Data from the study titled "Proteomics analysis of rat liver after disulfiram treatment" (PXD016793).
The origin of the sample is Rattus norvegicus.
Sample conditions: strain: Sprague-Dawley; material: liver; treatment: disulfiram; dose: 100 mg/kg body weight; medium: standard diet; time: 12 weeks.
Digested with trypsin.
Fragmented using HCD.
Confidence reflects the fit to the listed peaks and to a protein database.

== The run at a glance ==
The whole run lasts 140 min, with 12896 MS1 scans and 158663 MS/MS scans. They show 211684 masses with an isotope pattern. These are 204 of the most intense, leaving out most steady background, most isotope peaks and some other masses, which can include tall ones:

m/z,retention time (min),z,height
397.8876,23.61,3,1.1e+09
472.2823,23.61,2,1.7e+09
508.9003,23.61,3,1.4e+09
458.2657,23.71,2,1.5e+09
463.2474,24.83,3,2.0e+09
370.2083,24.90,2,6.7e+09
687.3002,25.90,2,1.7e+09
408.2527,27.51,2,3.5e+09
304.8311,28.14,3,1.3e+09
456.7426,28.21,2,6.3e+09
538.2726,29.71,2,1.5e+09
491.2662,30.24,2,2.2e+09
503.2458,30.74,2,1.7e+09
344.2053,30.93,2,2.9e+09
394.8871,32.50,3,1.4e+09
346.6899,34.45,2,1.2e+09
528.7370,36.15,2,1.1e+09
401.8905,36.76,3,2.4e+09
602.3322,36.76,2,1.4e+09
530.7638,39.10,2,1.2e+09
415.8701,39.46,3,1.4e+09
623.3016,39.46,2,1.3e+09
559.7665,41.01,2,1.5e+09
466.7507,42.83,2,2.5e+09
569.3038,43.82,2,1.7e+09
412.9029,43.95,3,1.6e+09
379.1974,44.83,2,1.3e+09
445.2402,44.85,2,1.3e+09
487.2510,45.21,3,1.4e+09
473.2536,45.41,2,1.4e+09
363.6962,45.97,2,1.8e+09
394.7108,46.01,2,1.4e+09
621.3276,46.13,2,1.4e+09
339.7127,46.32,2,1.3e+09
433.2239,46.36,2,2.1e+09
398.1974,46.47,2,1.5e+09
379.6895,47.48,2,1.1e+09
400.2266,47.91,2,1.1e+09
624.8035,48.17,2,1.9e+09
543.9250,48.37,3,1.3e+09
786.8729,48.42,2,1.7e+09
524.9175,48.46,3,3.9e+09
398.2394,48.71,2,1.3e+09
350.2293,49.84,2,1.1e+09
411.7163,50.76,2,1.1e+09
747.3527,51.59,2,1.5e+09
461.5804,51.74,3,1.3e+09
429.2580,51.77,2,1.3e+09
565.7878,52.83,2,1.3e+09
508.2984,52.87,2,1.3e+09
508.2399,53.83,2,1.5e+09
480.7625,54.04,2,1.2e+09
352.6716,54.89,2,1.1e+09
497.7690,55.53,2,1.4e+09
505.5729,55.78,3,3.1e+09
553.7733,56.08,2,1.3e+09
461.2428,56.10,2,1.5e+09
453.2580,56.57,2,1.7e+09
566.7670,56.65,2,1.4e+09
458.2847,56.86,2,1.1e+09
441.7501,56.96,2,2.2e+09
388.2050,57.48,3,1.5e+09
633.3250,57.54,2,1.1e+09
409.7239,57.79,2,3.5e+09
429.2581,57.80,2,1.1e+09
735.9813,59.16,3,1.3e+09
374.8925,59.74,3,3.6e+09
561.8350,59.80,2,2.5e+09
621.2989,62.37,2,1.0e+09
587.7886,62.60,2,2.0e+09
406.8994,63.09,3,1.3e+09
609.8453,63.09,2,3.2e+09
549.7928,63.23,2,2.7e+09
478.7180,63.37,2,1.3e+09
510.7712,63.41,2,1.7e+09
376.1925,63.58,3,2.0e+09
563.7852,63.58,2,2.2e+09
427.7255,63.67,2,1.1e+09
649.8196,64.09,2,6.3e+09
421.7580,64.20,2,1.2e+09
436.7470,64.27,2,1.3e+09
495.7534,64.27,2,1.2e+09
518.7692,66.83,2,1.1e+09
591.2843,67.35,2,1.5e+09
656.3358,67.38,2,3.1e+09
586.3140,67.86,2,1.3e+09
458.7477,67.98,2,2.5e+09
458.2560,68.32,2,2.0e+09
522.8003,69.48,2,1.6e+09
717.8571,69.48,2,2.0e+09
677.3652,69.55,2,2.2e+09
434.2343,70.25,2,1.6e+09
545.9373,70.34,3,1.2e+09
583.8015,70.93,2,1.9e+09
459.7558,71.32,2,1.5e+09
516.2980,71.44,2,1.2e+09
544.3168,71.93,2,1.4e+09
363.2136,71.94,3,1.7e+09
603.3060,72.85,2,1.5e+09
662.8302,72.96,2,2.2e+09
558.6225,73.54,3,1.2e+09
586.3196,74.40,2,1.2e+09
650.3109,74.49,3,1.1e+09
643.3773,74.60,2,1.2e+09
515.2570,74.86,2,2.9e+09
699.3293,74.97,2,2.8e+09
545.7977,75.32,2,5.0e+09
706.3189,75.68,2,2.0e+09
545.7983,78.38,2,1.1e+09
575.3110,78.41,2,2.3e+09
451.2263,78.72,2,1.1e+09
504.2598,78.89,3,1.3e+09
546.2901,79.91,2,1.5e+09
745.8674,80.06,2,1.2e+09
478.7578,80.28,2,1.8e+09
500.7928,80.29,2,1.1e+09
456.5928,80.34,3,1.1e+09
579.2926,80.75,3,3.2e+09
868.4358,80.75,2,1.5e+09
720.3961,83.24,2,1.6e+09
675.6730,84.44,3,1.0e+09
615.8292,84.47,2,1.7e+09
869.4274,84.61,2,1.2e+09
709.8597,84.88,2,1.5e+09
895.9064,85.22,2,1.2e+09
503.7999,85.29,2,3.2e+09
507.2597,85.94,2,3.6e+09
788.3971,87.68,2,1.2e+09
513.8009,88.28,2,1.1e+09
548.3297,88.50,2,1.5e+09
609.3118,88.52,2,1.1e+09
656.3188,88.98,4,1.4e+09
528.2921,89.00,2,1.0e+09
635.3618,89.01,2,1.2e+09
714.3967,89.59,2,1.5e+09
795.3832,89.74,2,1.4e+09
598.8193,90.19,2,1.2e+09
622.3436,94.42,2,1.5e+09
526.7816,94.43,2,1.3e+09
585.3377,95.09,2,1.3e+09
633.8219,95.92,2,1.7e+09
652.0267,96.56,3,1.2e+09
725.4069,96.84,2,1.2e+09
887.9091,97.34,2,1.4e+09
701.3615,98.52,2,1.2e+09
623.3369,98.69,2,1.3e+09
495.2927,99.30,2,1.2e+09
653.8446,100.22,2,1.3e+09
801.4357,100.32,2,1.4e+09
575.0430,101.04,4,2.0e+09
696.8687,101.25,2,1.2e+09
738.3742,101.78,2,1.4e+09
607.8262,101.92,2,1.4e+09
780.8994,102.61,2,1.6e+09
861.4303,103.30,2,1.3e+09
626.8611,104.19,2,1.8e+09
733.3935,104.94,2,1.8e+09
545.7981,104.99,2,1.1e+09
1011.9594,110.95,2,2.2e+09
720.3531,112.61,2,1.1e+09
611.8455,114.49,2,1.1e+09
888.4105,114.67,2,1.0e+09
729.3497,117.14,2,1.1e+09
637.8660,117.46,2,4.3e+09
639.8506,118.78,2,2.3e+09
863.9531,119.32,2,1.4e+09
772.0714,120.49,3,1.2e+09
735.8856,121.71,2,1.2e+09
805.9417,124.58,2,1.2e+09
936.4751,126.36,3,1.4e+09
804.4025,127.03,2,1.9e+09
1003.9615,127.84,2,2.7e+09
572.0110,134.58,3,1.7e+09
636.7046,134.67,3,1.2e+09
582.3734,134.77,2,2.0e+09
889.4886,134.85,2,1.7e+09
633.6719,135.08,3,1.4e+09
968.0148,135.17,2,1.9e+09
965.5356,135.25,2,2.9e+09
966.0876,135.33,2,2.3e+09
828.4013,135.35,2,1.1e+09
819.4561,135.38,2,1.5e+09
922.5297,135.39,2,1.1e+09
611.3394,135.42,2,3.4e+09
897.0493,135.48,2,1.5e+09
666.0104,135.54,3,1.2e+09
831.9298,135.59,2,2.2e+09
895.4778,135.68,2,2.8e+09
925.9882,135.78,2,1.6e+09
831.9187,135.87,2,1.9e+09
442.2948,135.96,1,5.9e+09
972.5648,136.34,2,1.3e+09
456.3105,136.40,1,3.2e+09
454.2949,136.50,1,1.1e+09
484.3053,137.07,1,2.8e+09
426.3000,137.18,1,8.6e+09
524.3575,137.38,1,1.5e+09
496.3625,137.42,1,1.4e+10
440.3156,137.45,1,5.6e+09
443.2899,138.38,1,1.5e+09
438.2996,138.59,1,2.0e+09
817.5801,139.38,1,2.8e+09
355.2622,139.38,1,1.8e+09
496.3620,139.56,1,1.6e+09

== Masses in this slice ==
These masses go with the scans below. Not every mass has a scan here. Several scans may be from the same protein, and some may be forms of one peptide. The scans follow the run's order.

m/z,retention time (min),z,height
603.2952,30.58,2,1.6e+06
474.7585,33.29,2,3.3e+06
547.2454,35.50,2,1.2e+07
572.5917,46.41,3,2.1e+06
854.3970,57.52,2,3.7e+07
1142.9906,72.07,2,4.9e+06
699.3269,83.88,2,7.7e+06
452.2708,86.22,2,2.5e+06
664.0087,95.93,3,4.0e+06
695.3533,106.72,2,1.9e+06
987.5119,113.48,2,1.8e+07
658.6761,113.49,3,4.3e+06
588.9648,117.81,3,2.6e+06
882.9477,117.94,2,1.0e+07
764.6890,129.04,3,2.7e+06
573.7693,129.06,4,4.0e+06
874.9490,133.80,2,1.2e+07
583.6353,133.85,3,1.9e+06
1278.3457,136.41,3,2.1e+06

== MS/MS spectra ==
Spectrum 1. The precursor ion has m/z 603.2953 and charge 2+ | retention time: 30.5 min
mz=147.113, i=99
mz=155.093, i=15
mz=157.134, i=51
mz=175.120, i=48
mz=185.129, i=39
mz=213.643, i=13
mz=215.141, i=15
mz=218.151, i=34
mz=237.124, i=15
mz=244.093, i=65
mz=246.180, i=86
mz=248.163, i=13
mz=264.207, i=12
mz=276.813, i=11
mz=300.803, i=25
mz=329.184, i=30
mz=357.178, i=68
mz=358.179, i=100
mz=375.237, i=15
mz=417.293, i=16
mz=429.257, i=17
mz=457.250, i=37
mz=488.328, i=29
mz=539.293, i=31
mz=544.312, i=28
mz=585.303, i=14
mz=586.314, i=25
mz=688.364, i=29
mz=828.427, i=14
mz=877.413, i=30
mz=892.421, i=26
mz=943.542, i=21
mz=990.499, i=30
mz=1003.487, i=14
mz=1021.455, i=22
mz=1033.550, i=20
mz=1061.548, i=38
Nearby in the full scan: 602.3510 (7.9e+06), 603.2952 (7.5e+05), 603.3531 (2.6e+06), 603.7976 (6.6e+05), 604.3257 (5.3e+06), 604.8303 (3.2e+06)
Peptide: ALEGM[+15.9949]GSPQTAK
Certainty: 99%
Protein: Clustered mitochondria protein homolog (Cluh, A0A0U1RRV5)
Assignments: y1+ = 147.113, a2+ = 157.134, b2+ = 185.129, y2+ = 218.151, y5+ = 544.312, y7+ = 688.364, y9-CH4SO+ = 828.427, y9+ = 892.421, y10+ = 1021.455

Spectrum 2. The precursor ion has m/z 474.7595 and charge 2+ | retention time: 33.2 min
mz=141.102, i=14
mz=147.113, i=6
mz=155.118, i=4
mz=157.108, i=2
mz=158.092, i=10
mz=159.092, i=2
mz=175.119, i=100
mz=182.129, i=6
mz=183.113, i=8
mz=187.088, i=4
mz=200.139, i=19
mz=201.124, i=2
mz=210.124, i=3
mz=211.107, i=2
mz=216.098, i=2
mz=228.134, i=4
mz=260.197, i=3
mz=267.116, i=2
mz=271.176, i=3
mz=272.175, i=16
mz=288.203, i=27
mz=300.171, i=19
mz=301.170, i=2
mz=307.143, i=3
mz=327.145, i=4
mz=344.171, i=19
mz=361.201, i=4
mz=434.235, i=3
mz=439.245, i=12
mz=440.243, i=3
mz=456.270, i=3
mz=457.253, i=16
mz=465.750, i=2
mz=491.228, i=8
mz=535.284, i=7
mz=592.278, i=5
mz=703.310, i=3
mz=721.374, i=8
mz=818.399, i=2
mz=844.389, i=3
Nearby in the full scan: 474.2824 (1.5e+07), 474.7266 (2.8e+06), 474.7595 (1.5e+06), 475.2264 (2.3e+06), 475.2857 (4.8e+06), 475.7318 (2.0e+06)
Peptide: QVSVTASTR
Certainty: 98%
Protein: Clustered mitochondria protein homolog (Cluh, A0A0U1RRV5)
Assignments: y1-H2O+ = 157.108, y1-NH3+ = 158.092, y1+ = 175.119, VT-H2O internal = 183.113, a2+ = 200.139, VT internal = 201.124, b2-H2O+ = 210.124, b2-NH3+ = 211.107, b2+ = 228.134, y4+ = 434.235, precursor-H2O++ = 465.750, y5+ = 535.284

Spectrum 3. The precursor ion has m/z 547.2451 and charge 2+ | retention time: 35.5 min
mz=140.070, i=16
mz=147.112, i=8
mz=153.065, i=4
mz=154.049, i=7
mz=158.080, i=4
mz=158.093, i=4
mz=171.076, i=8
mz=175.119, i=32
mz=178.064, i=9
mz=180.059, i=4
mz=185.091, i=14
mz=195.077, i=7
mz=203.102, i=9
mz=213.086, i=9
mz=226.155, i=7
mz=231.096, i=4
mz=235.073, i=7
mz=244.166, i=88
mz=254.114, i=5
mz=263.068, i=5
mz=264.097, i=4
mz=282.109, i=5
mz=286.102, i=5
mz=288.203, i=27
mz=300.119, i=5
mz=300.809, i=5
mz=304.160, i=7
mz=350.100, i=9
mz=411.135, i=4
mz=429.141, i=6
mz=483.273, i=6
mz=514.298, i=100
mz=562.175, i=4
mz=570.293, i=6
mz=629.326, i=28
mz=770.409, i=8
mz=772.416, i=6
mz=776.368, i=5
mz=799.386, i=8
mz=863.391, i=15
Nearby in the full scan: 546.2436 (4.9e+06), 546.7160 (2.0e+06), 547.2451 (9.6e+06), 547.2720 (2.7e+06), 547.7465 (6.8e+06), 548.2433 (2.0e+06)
Peptide: ETSM[+15.9949]DPELR
Certainty: 99%
Protein: Sepiapterin reductase (Spr, P18297)
Assignments: y1-NH3+ = 158.093, y1+ = 175.119, a2+ = 203.102, b2-H2O+ = 213.086, b2+ = 231.096, SM[+15.9949] internal = 235.073, M[+15.9949]D internal = 263.068, y2+ = 288.203, b3-H2O+ = 300.119, SM[+15.9949]D internal = 350.100, y4+ = 514.298, b5-H2O+ = 562.175, y5+ = 629.326, y6+ = 776.368, y7+ = 863.391

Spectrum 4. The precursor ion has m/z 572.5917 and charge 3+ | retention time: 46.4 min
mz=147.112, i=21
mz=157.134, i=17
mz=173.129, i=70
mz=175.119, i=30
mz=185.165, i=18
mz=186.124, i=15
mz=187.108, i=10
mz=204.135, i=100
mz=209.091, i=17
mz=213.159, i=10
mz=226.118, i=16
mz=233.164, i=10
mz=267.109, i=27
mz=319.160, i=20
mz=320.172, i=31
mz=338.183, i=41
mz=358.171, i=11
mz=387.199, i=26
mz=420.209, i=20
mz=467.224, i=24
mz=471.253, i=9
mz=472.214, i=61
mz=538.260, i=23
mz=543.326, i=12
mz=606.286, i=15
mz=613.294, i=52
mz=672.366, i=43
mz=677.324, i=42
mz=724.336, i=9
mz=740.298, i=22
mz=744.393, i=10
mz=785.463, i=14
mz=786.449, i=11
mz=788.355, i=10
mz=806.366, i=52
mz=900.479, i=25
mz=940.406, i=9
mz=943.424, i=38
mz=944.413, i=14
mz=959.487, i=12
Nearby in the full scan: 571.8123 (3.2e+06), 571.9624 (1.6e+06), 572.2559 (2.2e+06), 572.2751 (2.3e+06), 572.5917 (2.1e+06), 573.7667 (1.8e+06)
Peptide: DKAEEPMATEPEPDR picked at isotope +1
Certainty: 60%
Protein: Clustered mitochondria protein homolog (Cluh, A0A0U1RRV5), if the peptide is right
Assignments: y1+ = 175.119, b2-H2O+ = 226.118, y3+ = 387.199, y5+ = 613.294, y6-H2O+ = 724.336

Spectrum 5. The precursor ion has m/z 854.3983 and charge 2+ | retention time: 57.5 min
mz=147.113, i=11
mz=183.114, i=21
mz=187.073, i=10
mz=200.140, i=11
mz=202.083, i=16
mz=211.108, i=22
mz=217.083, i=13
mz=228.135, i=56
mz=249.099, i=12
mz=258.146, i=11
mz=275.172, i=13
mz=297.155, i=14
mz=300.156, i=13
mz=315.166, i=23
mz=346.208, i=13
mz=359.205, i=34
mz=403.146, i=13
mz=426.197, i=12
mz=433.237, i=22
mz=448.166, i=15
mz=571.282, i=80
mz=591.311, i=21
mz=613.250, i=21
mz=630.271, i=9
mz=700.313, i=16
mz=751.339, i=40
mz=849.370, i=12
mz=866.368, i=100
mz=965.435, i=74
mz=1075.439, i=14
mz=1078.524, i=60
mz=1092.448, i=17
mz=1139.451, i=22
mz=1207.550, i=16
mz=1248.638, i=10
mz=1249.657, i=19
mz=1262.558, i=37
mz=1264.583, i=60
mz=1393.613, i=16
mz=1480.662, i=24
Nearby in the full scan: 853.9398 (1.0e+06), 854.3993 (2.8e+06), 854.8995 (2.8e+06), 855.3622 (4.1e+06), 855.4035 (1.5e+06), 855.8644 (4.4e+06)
Peptide: LNSEGELVDC[+57.0215]GTSAQK
Certainty: 99%
Protein: Sepiapterin reductase (Spr, P18297)
Assignments: y1+ = 147.113, EG internal = 187.073, a2+ = 200.140, NS internal = 202.083, b2-NH3+ = 211.108, SE internal = 217.083, b2+ = 228.135, y2-NH3+ = 258.146, y2+ = 275.172, b3-H2O+ = 297.155, GEL internal = 300.156, b3+ = 315.166, y3+ = 346.208, SEGE internal = 403.146, b4-H2O+ = 426.197, y4+ = 433.237, y6+ = 591.311, b6-NH3+ = 613.250, b6+ = 630.271, y7+ = 751.339, y8+ = 866.368, y9+ = 965.435, y10+ = 1078.524, y11+ = 1207.550, y12+ = 1264.583, y13+ = 1393.613, y14+ = 1480.662
Apparently also in the isolation window: M[+15.9949]YHGIQDYDPDSPR (2+), giving y3+ = 359.205, b3+ = 448.166, y5+ = 571.282, y7+ = 849.370, b9+ = 1139.451, y11+ = 1262.558

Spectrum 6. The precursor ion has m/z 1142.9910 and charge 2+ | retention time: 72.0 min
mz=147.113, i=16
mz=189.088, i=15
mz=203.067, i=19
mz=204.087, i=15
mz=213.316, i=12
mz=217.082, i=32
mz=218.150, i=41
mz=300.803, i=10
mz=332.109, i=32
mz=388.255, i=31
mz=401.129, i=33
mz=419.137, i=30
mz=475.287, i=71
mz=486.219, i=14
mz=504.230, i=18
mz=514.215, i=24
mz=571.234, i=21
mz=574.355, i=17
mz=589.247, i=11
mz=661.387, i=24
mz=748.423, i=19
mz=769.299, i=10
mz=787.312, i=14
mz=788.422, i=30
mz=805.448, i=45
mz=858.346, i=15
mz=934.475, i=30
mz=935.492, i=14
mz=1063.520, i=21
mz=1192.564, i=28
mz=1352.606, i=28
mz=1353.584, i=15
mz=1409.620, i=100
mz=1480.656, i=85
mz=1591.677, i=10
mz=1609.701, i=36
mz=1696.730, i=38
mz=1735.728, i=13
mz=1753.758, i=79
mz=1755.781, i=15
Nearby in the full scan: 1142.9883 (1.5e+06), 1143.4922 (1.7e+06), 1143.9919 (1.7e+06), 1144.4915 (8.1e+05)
Peptide: SEDSLGSEAGC[+57.0215]EEEGSSVSGLAK
Certainty: 99%
Protein: Clustered mitochondria protein homolog (Cluh, A0A0U1RRV5)
Assignments: y1+ = 147.113, a2+ = 189.088, DS internal = 203.067, b2+ = 217.082, y2+ = 218.150, b3+ = 332.109, y4+ = 388.255, b4-H2O+ = 401.129, b4+ = 419.137, y5+ = 475.287, b5-H2O+ = 514.215, b6-H2O+ = 571.234, y6+ = 574.355, b6+ = 589.247, y7+ = 661.387, y8+ = 748.423, b8-H2O+ = 787.312, y9-NH3+ = 788.422, y9+ = 805.448, b9-H2O+ = 858.346, y10+ = 934.475, y11+ = 1063.520, y12+ = 1192.564, y13+ = 1352.606, y14+ = 1409.620, y15+ = 1480.656, y16-H2O+ = 1591.677, y16+ = 1609.701, y17+ = 1696.730, y18-H2O+ = 1735.728, y18+ = 1753.758

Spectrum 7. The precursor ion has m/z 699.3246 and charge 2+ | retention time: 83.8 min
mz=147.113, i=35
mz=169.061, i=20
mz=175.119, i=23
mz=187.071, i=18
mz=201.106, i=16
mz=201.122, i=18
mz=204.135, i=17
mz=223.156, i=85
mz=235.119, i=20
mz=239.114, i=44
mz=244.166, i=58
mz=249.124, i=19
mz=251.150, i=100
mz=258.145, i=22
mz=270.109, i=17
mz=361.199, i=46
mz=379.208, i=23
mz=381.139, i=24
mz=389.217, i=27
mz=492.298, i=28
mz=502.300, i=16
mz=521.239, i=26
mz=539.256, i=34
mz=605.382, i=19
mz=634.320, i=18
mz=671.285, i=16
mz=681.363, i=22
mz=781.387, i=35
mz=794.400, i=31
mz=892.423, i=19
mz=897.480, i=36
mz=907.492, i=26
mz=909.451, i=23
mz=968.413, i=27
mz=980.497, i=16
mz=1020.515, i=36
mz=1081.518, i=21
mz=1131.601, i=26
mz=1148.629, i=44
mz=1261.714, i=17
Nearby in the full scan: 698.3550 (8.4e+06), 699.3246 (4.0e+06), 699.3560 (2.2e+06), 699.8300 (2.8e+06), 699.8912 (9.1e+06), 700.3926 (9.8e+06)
Peptide: not identified
Seems to contain ions of: HLQIIYEINQK (2+), giving y1+ = 147.113, b2+ = 251.150, b3+ = 379.208, y3+ = 389.217, y4+ = 502.300, y6+ = 794.400, b7+ = 897.480, y7+ = 907.492, y9+ = 1148.629, y10+ = 1261.714

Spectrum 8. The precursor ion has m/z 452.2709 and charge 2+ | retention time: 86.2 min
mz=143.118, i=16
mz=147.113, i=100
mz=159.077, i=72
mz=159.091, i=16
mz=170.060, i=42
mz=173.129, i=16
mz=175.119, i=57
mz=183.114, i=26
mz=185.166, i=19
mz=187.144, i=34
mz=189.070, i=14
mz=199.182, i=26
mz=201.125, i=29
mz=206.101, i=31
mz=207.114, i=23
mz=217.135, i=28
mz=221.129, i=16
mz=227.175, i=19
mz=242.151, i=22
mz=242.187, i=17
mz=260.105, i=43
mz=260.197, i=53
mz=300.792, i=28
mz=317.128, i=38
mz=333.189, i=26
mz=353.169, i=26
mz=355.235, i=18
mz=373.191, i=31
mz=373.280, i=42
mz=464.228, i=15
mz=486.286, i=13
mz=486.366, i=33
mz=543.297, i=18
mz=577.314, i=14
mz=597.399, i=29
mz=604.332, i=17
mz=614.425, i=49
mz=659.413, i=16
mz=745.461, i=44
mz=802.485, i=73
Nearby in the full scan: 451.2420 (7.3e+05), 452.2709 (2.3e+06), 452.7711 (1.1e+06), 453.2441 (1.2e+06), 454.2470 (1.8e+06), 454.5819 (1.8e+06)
Peptide: TGMQILLK
Certainty: 99%
Protein: Clustered mitochondria protein homolog (Cluh, A0A0U1RRV5)
Assignments: y1+ = 147.113, b2+ = 159.077, y2-H2O+ = 242.187, y2+ = 260.197, GMQ internal = 317.128, QIL internal = 355.235, MQI internal = 373.191, y3+ = 373.280, y4+ = 486.366, y5-NH3+ = 597.399, y5+ = 614.425, y6+ = 745.461, y7+ = 802.485

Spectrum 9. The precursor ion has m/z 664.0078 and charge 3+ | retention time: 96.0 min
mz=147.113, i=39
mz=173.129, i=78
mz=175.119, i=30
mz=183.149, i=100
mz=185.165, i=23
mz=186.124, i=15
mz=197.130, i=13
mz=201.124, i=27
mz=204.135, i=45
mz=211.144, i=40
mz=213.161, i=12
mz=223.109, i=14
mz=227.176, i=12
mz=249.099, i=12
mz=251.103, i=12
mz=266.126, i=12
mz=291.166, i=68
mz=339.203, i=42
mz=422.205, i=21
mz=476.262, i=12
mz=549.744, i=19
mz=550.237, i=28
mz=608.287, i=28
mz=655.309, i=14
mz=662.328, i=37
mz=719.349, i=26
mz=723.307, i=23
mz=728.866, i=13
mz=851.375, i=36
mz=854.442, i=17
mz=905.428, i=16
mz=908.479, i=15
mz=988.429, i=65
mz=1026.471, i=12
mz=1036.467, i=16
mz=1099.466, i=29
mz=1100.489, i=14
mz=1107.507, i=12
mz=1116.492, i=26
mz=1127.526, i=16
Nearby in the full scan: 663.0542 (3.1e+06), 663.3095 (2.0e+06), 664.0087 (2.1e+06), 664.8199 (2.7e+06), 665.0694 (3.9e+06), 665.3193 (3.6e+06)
Peptide: VLSYAPGPLDTNM[+15.9949]QQLAR
Certainty: 60%
Protein: Sepiapterin reductase (Spr, P18297), if the peptide is right
Assignments: y1+ = 175.119, a2+ = 185.165, b2+ = 213.161, y13++ = 728.866

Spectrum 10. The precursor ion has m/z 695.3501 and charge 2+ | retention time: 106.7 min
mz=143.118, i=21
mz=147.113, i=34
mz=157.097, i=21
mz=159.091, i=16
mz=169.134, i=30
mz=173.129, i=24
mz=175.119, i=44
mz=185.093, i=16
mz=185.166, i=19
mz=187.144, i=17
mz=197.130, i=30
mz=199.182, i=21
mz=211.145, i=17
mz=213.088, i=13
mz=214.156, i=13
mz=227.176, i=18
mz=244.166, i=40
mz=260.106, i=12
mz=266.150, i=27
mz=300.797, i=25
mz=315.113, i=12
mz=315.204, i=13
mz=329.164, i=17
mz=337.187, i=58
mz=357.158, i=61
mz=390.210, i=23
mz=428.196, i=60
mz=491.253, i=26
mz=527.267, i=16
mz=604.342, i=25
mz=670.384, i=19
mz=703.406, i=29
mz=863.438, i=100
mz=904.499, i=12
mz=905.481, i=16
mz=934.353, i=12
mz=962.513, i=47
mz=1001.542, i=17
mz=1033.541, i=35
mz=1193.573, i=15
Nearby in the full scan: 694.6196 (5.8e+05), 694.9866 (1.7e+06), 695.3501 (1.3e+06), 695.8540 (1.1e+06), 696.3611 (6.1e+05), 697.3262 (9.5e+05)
Peptide: [+26.0157]-LGC[+57.0215]AVC[+57.0215]VLTGASR
Certainty: 90%
Protein: Sepiapterin reductase (Spr, P18297)
Assignments: a2+ = 169.134, y1+ = 175.119, b2+ = 197.130, VC[+57.0215] internal = 260.106, a3+ = 329.164, b3+ = 357.158, y4+ = 390.210, b4+ = 428.196, y5+ = 491.253, b5+ = 527.267, y6+ = 604.342, y7+ = 703.406, y8+ = 863.438, y9+ = 962.513, y10+ = 1033.541, y11+ = 1193.573

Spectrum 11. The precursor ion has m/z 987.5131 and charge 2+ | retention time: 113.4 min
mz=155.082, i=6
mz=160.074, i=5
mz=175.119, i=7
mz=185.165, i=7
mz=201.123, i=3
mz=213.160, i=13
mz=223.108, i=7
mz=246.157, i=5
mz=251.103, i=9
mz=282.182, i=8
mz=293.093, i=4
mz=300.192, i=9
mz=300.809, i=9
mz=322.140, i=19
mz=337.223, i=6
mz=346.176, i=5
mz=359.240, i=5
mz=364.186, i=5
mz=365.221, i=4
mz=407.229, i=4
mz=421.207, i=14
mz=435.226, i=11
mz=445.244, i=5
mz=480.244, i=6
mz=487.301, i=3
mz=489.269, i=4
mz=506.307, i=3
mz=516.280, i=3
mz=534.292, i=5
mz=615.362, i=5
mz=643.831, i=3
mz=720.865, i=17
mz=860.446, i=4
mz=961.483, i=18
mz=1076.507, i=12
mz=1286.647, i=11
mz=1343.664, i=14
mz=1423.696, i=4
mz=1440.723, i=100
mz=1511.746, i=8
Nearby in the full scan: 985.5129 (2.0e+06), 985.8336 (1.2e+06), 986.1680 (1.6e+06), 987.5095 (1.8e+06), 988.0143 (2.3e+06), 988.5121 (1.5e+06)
Peptide: VLSYAPGPLDTNMQQLAR
Certainty: 99%
Protein: Sepiapterin reductase (Spr, P18297)
Assignments: PG internal = 155.082, y1+ = 175.119, a2+ = 185.165, LS internal = 201.123, b2+ = 213.160, SY-CO internal = 223.108, y2+ = 246.157, SY internal = 251.103, b3-H2O+ = 282.182, b3+ = 300.192, SYA internal = 322.140, LSY-H2O internal = 346.176, y3+ = 359.240, LSY internal = 364.186, PGPL internal = 365.221, LSYA internal = 435.226, b4-H2O+ = 445.244, PGPLD internal = 480.244, y4+ = 487.301, b5-H2O+ = 516.280, b5+ = 534.292, y5+ = 615.362, y11++ = 643.831, y13++ = 720.865, y7+ = 860.446, y8+ = 961.483, y9+ = 1076.507, y11+ = 1286.647, y12+ = 1343.664, y13-NH3+ = 1423.696, y13+ = 1440.723, y14+ = 1511.746

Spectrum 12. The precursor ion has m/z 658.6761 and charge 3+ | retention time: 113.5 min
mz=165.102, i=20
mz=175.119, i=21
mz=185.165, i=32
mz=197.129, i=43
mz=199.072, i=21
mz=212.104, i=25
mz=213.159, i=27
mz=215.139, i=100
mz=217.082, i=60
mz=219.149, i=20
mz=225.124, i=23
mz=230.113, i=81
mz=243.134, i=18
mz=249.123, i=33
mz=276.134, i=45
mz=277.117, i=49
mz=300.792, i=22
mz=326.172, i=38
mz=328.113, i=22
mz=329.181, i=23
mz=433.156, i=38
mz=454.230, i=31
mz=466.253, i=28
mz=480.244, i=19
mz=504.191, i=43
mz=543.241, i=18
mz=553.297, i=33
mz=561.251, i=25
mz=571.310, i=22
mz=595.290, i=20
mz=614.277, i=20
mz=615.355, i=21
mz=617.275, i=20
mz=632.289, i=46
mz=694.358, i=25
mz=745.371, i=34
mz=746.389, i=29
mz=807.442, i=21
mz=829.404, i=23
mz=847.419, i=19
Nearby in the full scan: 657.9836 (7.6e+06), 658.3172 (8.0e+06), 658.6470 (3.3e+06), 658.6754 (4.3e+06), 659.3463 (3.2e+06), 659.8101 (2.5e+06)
Same neutral mass as scan 11, at another charge and at about the same time. Recurring here: that scan's b2+, y1+ and y5+.
Peptide: VLSYAPGPLDTNMQQLAR
Certainty: 60%
Protein: Sepiapterin reductase (Spr, P18297), if the peptide is right
Assignments: y1+ = 175.119, a2+ = 185.165, b2+ = 213.159, y5+ = 615.355, y6+ = 746.389, y15-NH3++ = 829.404

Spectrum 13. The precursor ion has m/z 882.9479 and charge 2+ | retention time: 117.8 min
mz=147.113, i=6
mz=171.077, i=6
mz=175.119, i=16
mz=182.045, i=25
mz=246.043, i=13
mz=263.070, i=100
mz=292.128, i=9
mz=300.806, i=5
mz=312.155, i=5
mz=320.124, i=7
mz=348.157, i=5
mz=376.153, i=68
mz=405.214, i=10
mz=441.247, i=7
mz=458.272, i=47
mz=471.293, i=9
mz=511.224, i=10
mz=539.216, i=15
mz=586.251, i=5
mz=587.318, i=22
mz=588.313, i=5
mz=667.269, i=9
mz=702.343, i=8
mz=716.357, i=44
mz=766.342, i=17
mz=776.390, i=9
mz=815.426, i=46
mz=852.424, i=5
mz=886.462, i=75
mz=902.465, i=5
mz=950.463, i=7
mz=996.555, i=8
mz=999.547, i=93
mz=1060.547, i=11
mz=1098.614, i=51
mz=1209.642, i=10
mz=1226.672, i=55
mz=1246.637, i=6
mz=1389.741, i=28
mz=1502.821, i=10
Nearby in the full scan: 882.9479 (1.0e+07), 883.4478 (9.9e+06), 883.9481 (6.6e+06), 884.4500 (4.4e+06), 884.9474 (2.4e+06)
Peptide: DM[+15.9949]LYQVLAVEEPSVR
Certainty: 99%
Protein: Sepiapterin reductase (Spr, P18297)
Assignments: y1+ = 175.119, b2+ = 263.070, YQ internal = 292.128, b3-CH4SO+ = 312.155, a3+ = 348.157, b3+ = 376.153, LYQ internal = 405.214, y4-NH3+ = 441.247, y4+ = 458.272, a4+ = 511.224, b4+ = 539.216, y5+ = 587.318, b5+ = 667.269, b6-CH4SO+ = 702.343, y6+ = 716.357, b6+ = 766.342, y7+ = 815.426, y8+ = 886.462, b8+ = 950.463, y9+ = 999.547, y10+ = 1098.614, y11-NH3+ = 1209.642, y11+ = 1226.672, y12+ = 1389.741, y13+ = 1502.821
Apparently also in the isolation window: FGDLSSVSAIM[+15.9949]GNPQVK (2+), giving y1+ = 147.113, b3+ = 320.124, y4+ = 471.293, y10+ = 1060.547, y12+ = 1246.637

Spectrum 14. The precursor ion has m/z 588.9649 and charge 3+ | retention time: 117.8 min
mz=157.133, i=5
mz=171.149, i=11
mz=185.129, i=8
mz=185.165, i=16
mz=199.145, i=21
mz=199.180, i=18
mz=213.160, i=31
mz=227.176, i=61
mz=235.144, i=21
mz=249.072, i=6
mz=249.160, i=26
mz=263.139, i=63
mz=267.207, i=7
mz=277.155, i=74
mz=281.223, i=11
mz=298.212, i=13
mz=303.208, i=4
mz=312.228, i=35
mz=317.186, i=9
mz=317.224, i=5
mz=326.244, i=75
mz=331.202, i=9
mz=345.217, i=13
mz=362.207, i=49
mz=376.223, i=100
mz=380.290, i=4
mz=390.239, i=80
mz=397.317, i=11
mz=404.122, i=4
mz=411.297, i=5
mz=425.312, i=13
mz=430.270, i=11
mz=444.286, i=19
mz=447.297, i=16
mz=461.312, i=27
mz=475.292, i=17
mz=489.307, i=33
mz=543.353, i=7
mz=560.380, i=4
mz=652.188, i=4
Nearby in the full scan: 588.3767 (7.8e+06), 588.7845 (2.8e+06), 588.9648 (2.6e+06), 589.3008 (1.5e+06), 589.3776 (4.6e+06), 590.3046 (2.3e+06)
Peptide: DM[+15.9949]LYQVLAVEEPSVR
Certainty: 60%
Not ruled out: ERMLVSYYRYSAAR (confidence 5%)
More than one sequence is compatible with the scan.
Protein: Sepiapterin reductase (Spr, P18297), if the peptide is right
Assignments (top candidate): none

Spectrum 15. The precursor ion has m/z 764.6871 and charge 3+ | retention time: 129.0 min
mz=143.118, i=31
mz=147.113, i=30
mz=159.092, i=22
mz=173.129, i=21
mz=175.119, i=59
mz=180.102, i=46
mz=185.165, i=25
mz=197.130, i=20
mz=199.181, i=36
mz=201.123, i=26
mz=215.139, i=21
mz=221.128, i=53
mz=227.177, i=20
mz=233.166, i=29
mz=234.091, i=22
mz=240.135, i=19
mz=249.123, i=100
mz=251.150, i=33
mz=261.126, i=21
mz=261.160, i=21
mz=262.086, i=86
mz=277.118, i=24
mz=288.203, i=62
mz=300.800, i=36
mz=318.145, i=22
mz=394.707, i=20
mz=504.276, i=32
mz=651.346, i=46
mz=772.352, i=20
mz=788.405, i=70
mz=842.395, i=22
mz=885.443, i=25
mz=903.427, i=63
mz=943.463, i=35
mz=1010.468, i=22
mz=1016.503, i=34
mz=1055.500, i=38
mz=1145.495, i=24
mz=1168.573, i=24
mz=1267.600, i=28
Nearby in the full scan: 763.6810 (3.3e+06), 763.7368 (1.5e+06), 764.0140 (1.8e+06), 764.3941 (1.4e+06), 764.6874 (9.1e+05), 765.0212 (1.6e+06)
Peptide: TC[+57.0215]FSLHLDGNMLDHFSELR
Certainty: 99%
Protein: Clustered mitochondria protein homolog (Cluh, A0A0U1RRV5)
Assignments: y1+ = 175.119, a2+ = 234.091, b2+ = 262.086, y2+ = 288.203, y6++ = 394.707, y4+ = 504.276, y5+ = 651.346, y6+ = 788.405, y14++ = 842.395, y7+ = 903.427, y8+ = 1016.503, b10+ = 1145.495

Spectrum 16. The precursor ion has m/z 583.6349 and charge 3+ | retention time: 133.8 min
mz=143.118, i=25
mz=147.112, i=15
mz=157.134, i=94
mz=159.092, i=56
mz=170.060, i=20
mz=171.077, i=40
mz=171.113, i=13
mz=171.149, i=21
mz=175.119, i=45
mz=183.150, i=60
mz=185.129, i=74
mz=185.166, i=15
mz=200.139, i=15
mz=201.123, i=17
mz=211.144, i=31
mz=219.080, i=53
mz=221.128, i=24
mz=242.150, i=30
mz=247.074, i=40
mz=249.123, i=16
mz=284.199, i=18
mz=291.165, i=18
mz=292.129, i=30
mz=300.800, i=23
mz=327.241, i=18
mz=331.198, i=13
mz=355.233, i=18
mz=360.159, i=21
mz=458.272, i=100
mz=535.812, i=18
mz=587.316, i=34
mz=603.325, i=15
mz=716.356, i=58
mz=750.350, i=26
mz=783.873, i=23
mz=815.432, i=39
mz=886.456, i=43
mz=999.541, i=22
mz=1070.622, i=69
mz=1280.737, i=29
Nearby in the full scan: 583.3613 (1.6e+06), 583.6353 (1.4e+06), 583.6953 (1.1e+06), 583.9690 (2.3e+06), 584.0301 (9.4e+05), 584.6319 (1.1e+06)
Against scan 13, the neutral mass is about 16.00 Da lighter. Shared peaks include that scan's y1+, y4+, y5+, y6+, y7+, y8+ and y9+. Moved by the same mass: that scan's b2+ to 247.074, b3+ to 360.159, b6+ to 750.350.
Peptide: DMLYQVLAVEEPSVR
Certainty: 99%
Protein: Sepiapterin reductase (Spr, P18297)
Assignments: y1+ = 175.119, a2+ = 219.080, y4-NH3++ = 221.128, b2+ = 247.074, VLA internal = 284.199, b3+ = 360.159, y4+ = 458.272, y5+ = 587.316, y6+ = 716.356, b6+ = 750.350, y7+ = 815.432, y8+ = 886.456, y9+ = 999.541

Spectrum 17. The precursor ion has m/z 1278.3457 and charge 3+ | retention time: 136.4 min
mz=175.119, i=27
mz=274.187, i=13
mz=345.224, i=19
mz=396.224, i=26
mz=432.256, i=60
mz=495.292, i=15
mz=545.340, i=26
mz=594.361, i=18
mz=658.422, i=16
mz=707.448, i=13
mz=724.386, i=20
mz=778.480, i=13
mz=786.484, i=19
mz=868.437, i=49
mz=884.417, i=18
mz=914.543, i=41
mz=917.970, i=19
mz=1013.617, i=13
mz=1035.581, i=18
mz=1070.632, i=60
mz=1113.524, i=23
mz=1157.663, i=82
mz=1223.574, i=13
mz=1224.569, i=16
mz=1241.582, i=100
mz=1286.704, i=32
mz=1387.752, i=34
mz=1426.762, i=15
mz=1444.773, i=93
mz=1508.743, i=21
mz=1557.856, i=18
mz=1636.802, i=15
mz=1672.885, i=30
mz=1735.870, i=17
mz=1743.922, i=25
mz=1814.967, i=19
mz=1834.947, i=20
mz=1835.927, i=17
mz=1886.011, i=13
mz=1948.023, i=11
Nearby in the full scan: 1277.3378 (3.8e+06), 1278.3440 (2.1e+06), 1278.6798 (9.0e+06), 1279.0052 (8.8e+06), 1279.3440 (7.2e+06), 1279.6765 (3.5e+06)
Peptide: [-17.0265]-QLKEELC[+57.0215]TQQPGLQVVLAAADLGTESGVQQLLSAVR
Certainty: 99%
Protein: Sepiapterin reductase (Spr, P18297)
Assignments: y1+ = 175.119, y2+ = 274.187, y3+ = 345.224, QPGL internal = 396.224, y4+ = 432.256, PGLQV internal = 495.292, y5+ = 545.340, PGLQVV internal = 594.361, y6+ = 658.422, b6+ = 724.386, y7+ = 786.484, b15++ = 868.437, b7+ = 884.417, y8+ = 914.543, b16++ = 917.970, y9+ = 1013.617, y10+ = 1070.632, b9+ = 1113.524, y11+ = 1157.663, b10-H2O+ = 1223.574, b10-H2O+ 13C = 1224.569, b10+ = 1241.582, y12+ = 1286.704, y13+ = 1387.752, y14-H2O+ = 1426.762, y14+ = 1444.773, b13+ = 1508.743, y15+ = 1557.856, b14+ = 1636.802, y16+ = 1672.885, b15+ = 1735.870, y17+ = 1743.922, y18+ = 1814.967, b16+ = 1834.947, y19+ = 1886.011, b17+ = 1948.023

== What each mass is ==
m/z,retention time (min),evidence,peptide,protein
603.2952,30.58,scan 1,ALEGM[+15.9949]GSPQTAK,Cluh
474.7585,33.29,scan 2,QVSVTASTR,Cluh
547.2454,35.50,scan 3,ETSM[+15.9949]DPELR,Spr
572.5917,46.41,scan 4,DKAEEPMATEPEPDR picked at isotope +1 (uncertain),"Cluh, if the peptide is right"
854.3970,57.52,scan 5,LNSEGELVDC[+57.0215]GTSAQK,Spr
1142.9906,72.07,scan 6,SEDSLGSEAGC[+57.0215]EEEGSSVSGLAK,Cluh
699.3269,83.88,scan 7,unknown,-
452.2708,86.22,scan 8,TGMQILLK,Cluh
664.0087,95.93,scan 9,VLSYAPGPLDTNM[+15.9949]QQLAR (uncertain),"Spr, if the peptide is right"
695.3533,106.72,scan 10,[+26.0157]-LGC[+57.0215]AVC[+57.0215]VLTGASR,Spr
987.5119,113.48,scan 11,VLSYAPGPLDTNMQQLAR,Spr
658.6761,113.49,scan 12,VLSYAPGPLDTNMQQLAR (uncertain),"Spr, if the peptide is right"
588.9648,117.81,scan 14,DM[+15.9949]LYQVLAVEEPSVR (uncertain),"Spr, if the peptide is right"
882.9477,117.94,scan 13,DM[+15.9949]LYQVLAVEEPSVR,Spr
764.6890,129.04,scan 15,TC[+57.0215]FSLHLDGNMLDHFSELR,Cluh
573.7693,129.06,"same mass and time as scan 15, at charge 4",TC[+57.0215]FSLHLDGNMLDHFSELR,Cluh
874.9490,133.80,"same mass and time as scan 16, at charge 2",DMLYQVLAVEEPSVR,Spr
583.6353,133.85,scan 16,DMLYQVLAVEEPSVR,Spr
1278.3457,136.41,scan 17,[-17.0265]-QLKEELC[+57.0215]TQQPGLQVVLAAADLGTESGVQQLLSAVR,Spr

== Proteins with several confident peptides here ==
- Scans 1, 2, 6, 8 and 15: 5 peptides of Clustered mitochondria protein homolog (Cluh, A0A0U1RRV5). These scans cover residues 125-143, 286-294, 693-715, 977-984 and 1329-1340 of its 1349 residues. Scan 4 may belong here too.
- Scans 3, 5, 10, 11, 13, 16 and 17: 6 peptides of Sepiapterin reductase (Spr, P18297). These scans cover residues 6-18, 50-85, 179-220 and 226-241 of its 262 residues. Scans 9, 12 and 14 may belong here too.